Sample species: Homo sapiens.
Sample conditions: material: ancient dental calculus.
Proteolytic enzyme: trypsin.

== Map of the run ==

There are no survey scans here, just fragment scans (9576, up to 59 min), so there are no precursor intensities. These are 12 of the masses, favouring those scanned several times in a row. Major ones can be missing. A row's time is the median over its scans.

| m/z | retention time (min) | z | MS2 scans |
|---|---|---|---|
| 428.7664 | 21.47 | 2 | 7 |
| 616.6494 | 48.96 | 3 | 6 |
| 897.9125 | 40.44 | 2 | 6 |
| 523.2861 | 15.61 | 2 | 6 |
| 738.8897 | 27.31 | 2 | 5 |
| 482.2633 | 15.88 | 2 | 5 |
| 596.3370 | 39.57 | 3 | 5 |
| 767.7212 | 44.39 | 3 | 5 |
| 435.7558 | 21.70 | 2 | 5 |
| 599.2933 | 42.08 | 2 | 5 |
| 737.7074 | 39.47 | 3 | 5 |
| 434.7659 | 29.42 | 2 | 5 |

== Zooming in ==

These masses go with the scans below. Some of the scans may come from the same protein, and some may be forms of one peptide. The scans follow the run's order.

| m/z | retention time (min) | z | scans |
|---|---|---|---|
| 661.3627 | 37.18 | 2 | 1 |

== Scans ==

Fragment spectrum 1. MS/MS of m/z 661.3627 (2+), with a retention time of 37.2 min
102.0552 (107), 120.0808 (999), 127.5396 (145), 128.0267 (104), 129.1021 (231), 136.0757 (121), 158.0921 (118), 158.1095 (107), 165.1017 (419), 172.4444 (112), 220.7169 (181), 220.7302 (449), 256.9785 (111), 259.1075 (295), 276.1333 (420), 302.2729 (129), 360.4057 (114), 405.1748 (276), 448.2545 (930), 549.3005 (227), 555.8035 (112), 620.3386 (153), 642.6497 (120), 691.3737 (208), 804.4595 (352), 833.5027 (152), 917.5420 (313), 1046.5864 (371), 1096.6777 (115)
Matched peaks:
ion	m/z
y(6)	691.3737
y(7) +L	804.4595
y(8) +L	917.5420
y(9) +E	1046.5864
b(2) +KM[+15.9949]	276.1333
b(3) +E	405.1748
b(2)-17	259.1075
imm(E)	102.0552
Leading candidate: KM[+15.9949]ELLMNSVKI
Estimated confidence: 0.90
Other contenders: none found

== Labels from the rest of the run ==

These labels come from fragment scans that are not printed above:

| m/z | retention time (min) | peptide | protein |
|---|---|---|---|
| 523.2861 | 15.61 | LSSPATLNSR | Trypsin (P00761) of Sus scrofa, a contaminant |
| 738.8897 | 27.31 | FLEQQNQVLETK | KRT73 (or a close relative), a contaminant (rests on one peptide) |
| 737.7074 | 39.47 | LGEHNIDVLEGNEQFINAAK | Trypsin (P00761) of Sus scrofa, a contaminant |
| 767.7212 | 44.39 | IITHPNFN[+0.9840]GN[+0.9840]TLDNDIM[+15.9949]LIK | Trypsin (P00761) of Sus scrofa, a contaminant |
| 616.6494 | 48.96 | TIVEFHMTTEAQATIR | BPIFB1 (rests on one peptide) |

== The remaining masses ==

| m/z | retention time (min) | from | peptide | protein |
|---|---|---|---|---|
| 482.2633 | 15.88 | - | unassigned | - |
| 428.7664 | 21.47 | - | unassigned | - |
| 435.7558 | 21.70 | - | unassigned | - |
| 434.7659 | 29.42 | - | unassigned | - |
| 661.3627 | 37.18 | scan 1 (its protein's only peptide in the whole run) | KM[+15.9949]ELLMNSVKI | DTWD2 (rests on one peptide) |
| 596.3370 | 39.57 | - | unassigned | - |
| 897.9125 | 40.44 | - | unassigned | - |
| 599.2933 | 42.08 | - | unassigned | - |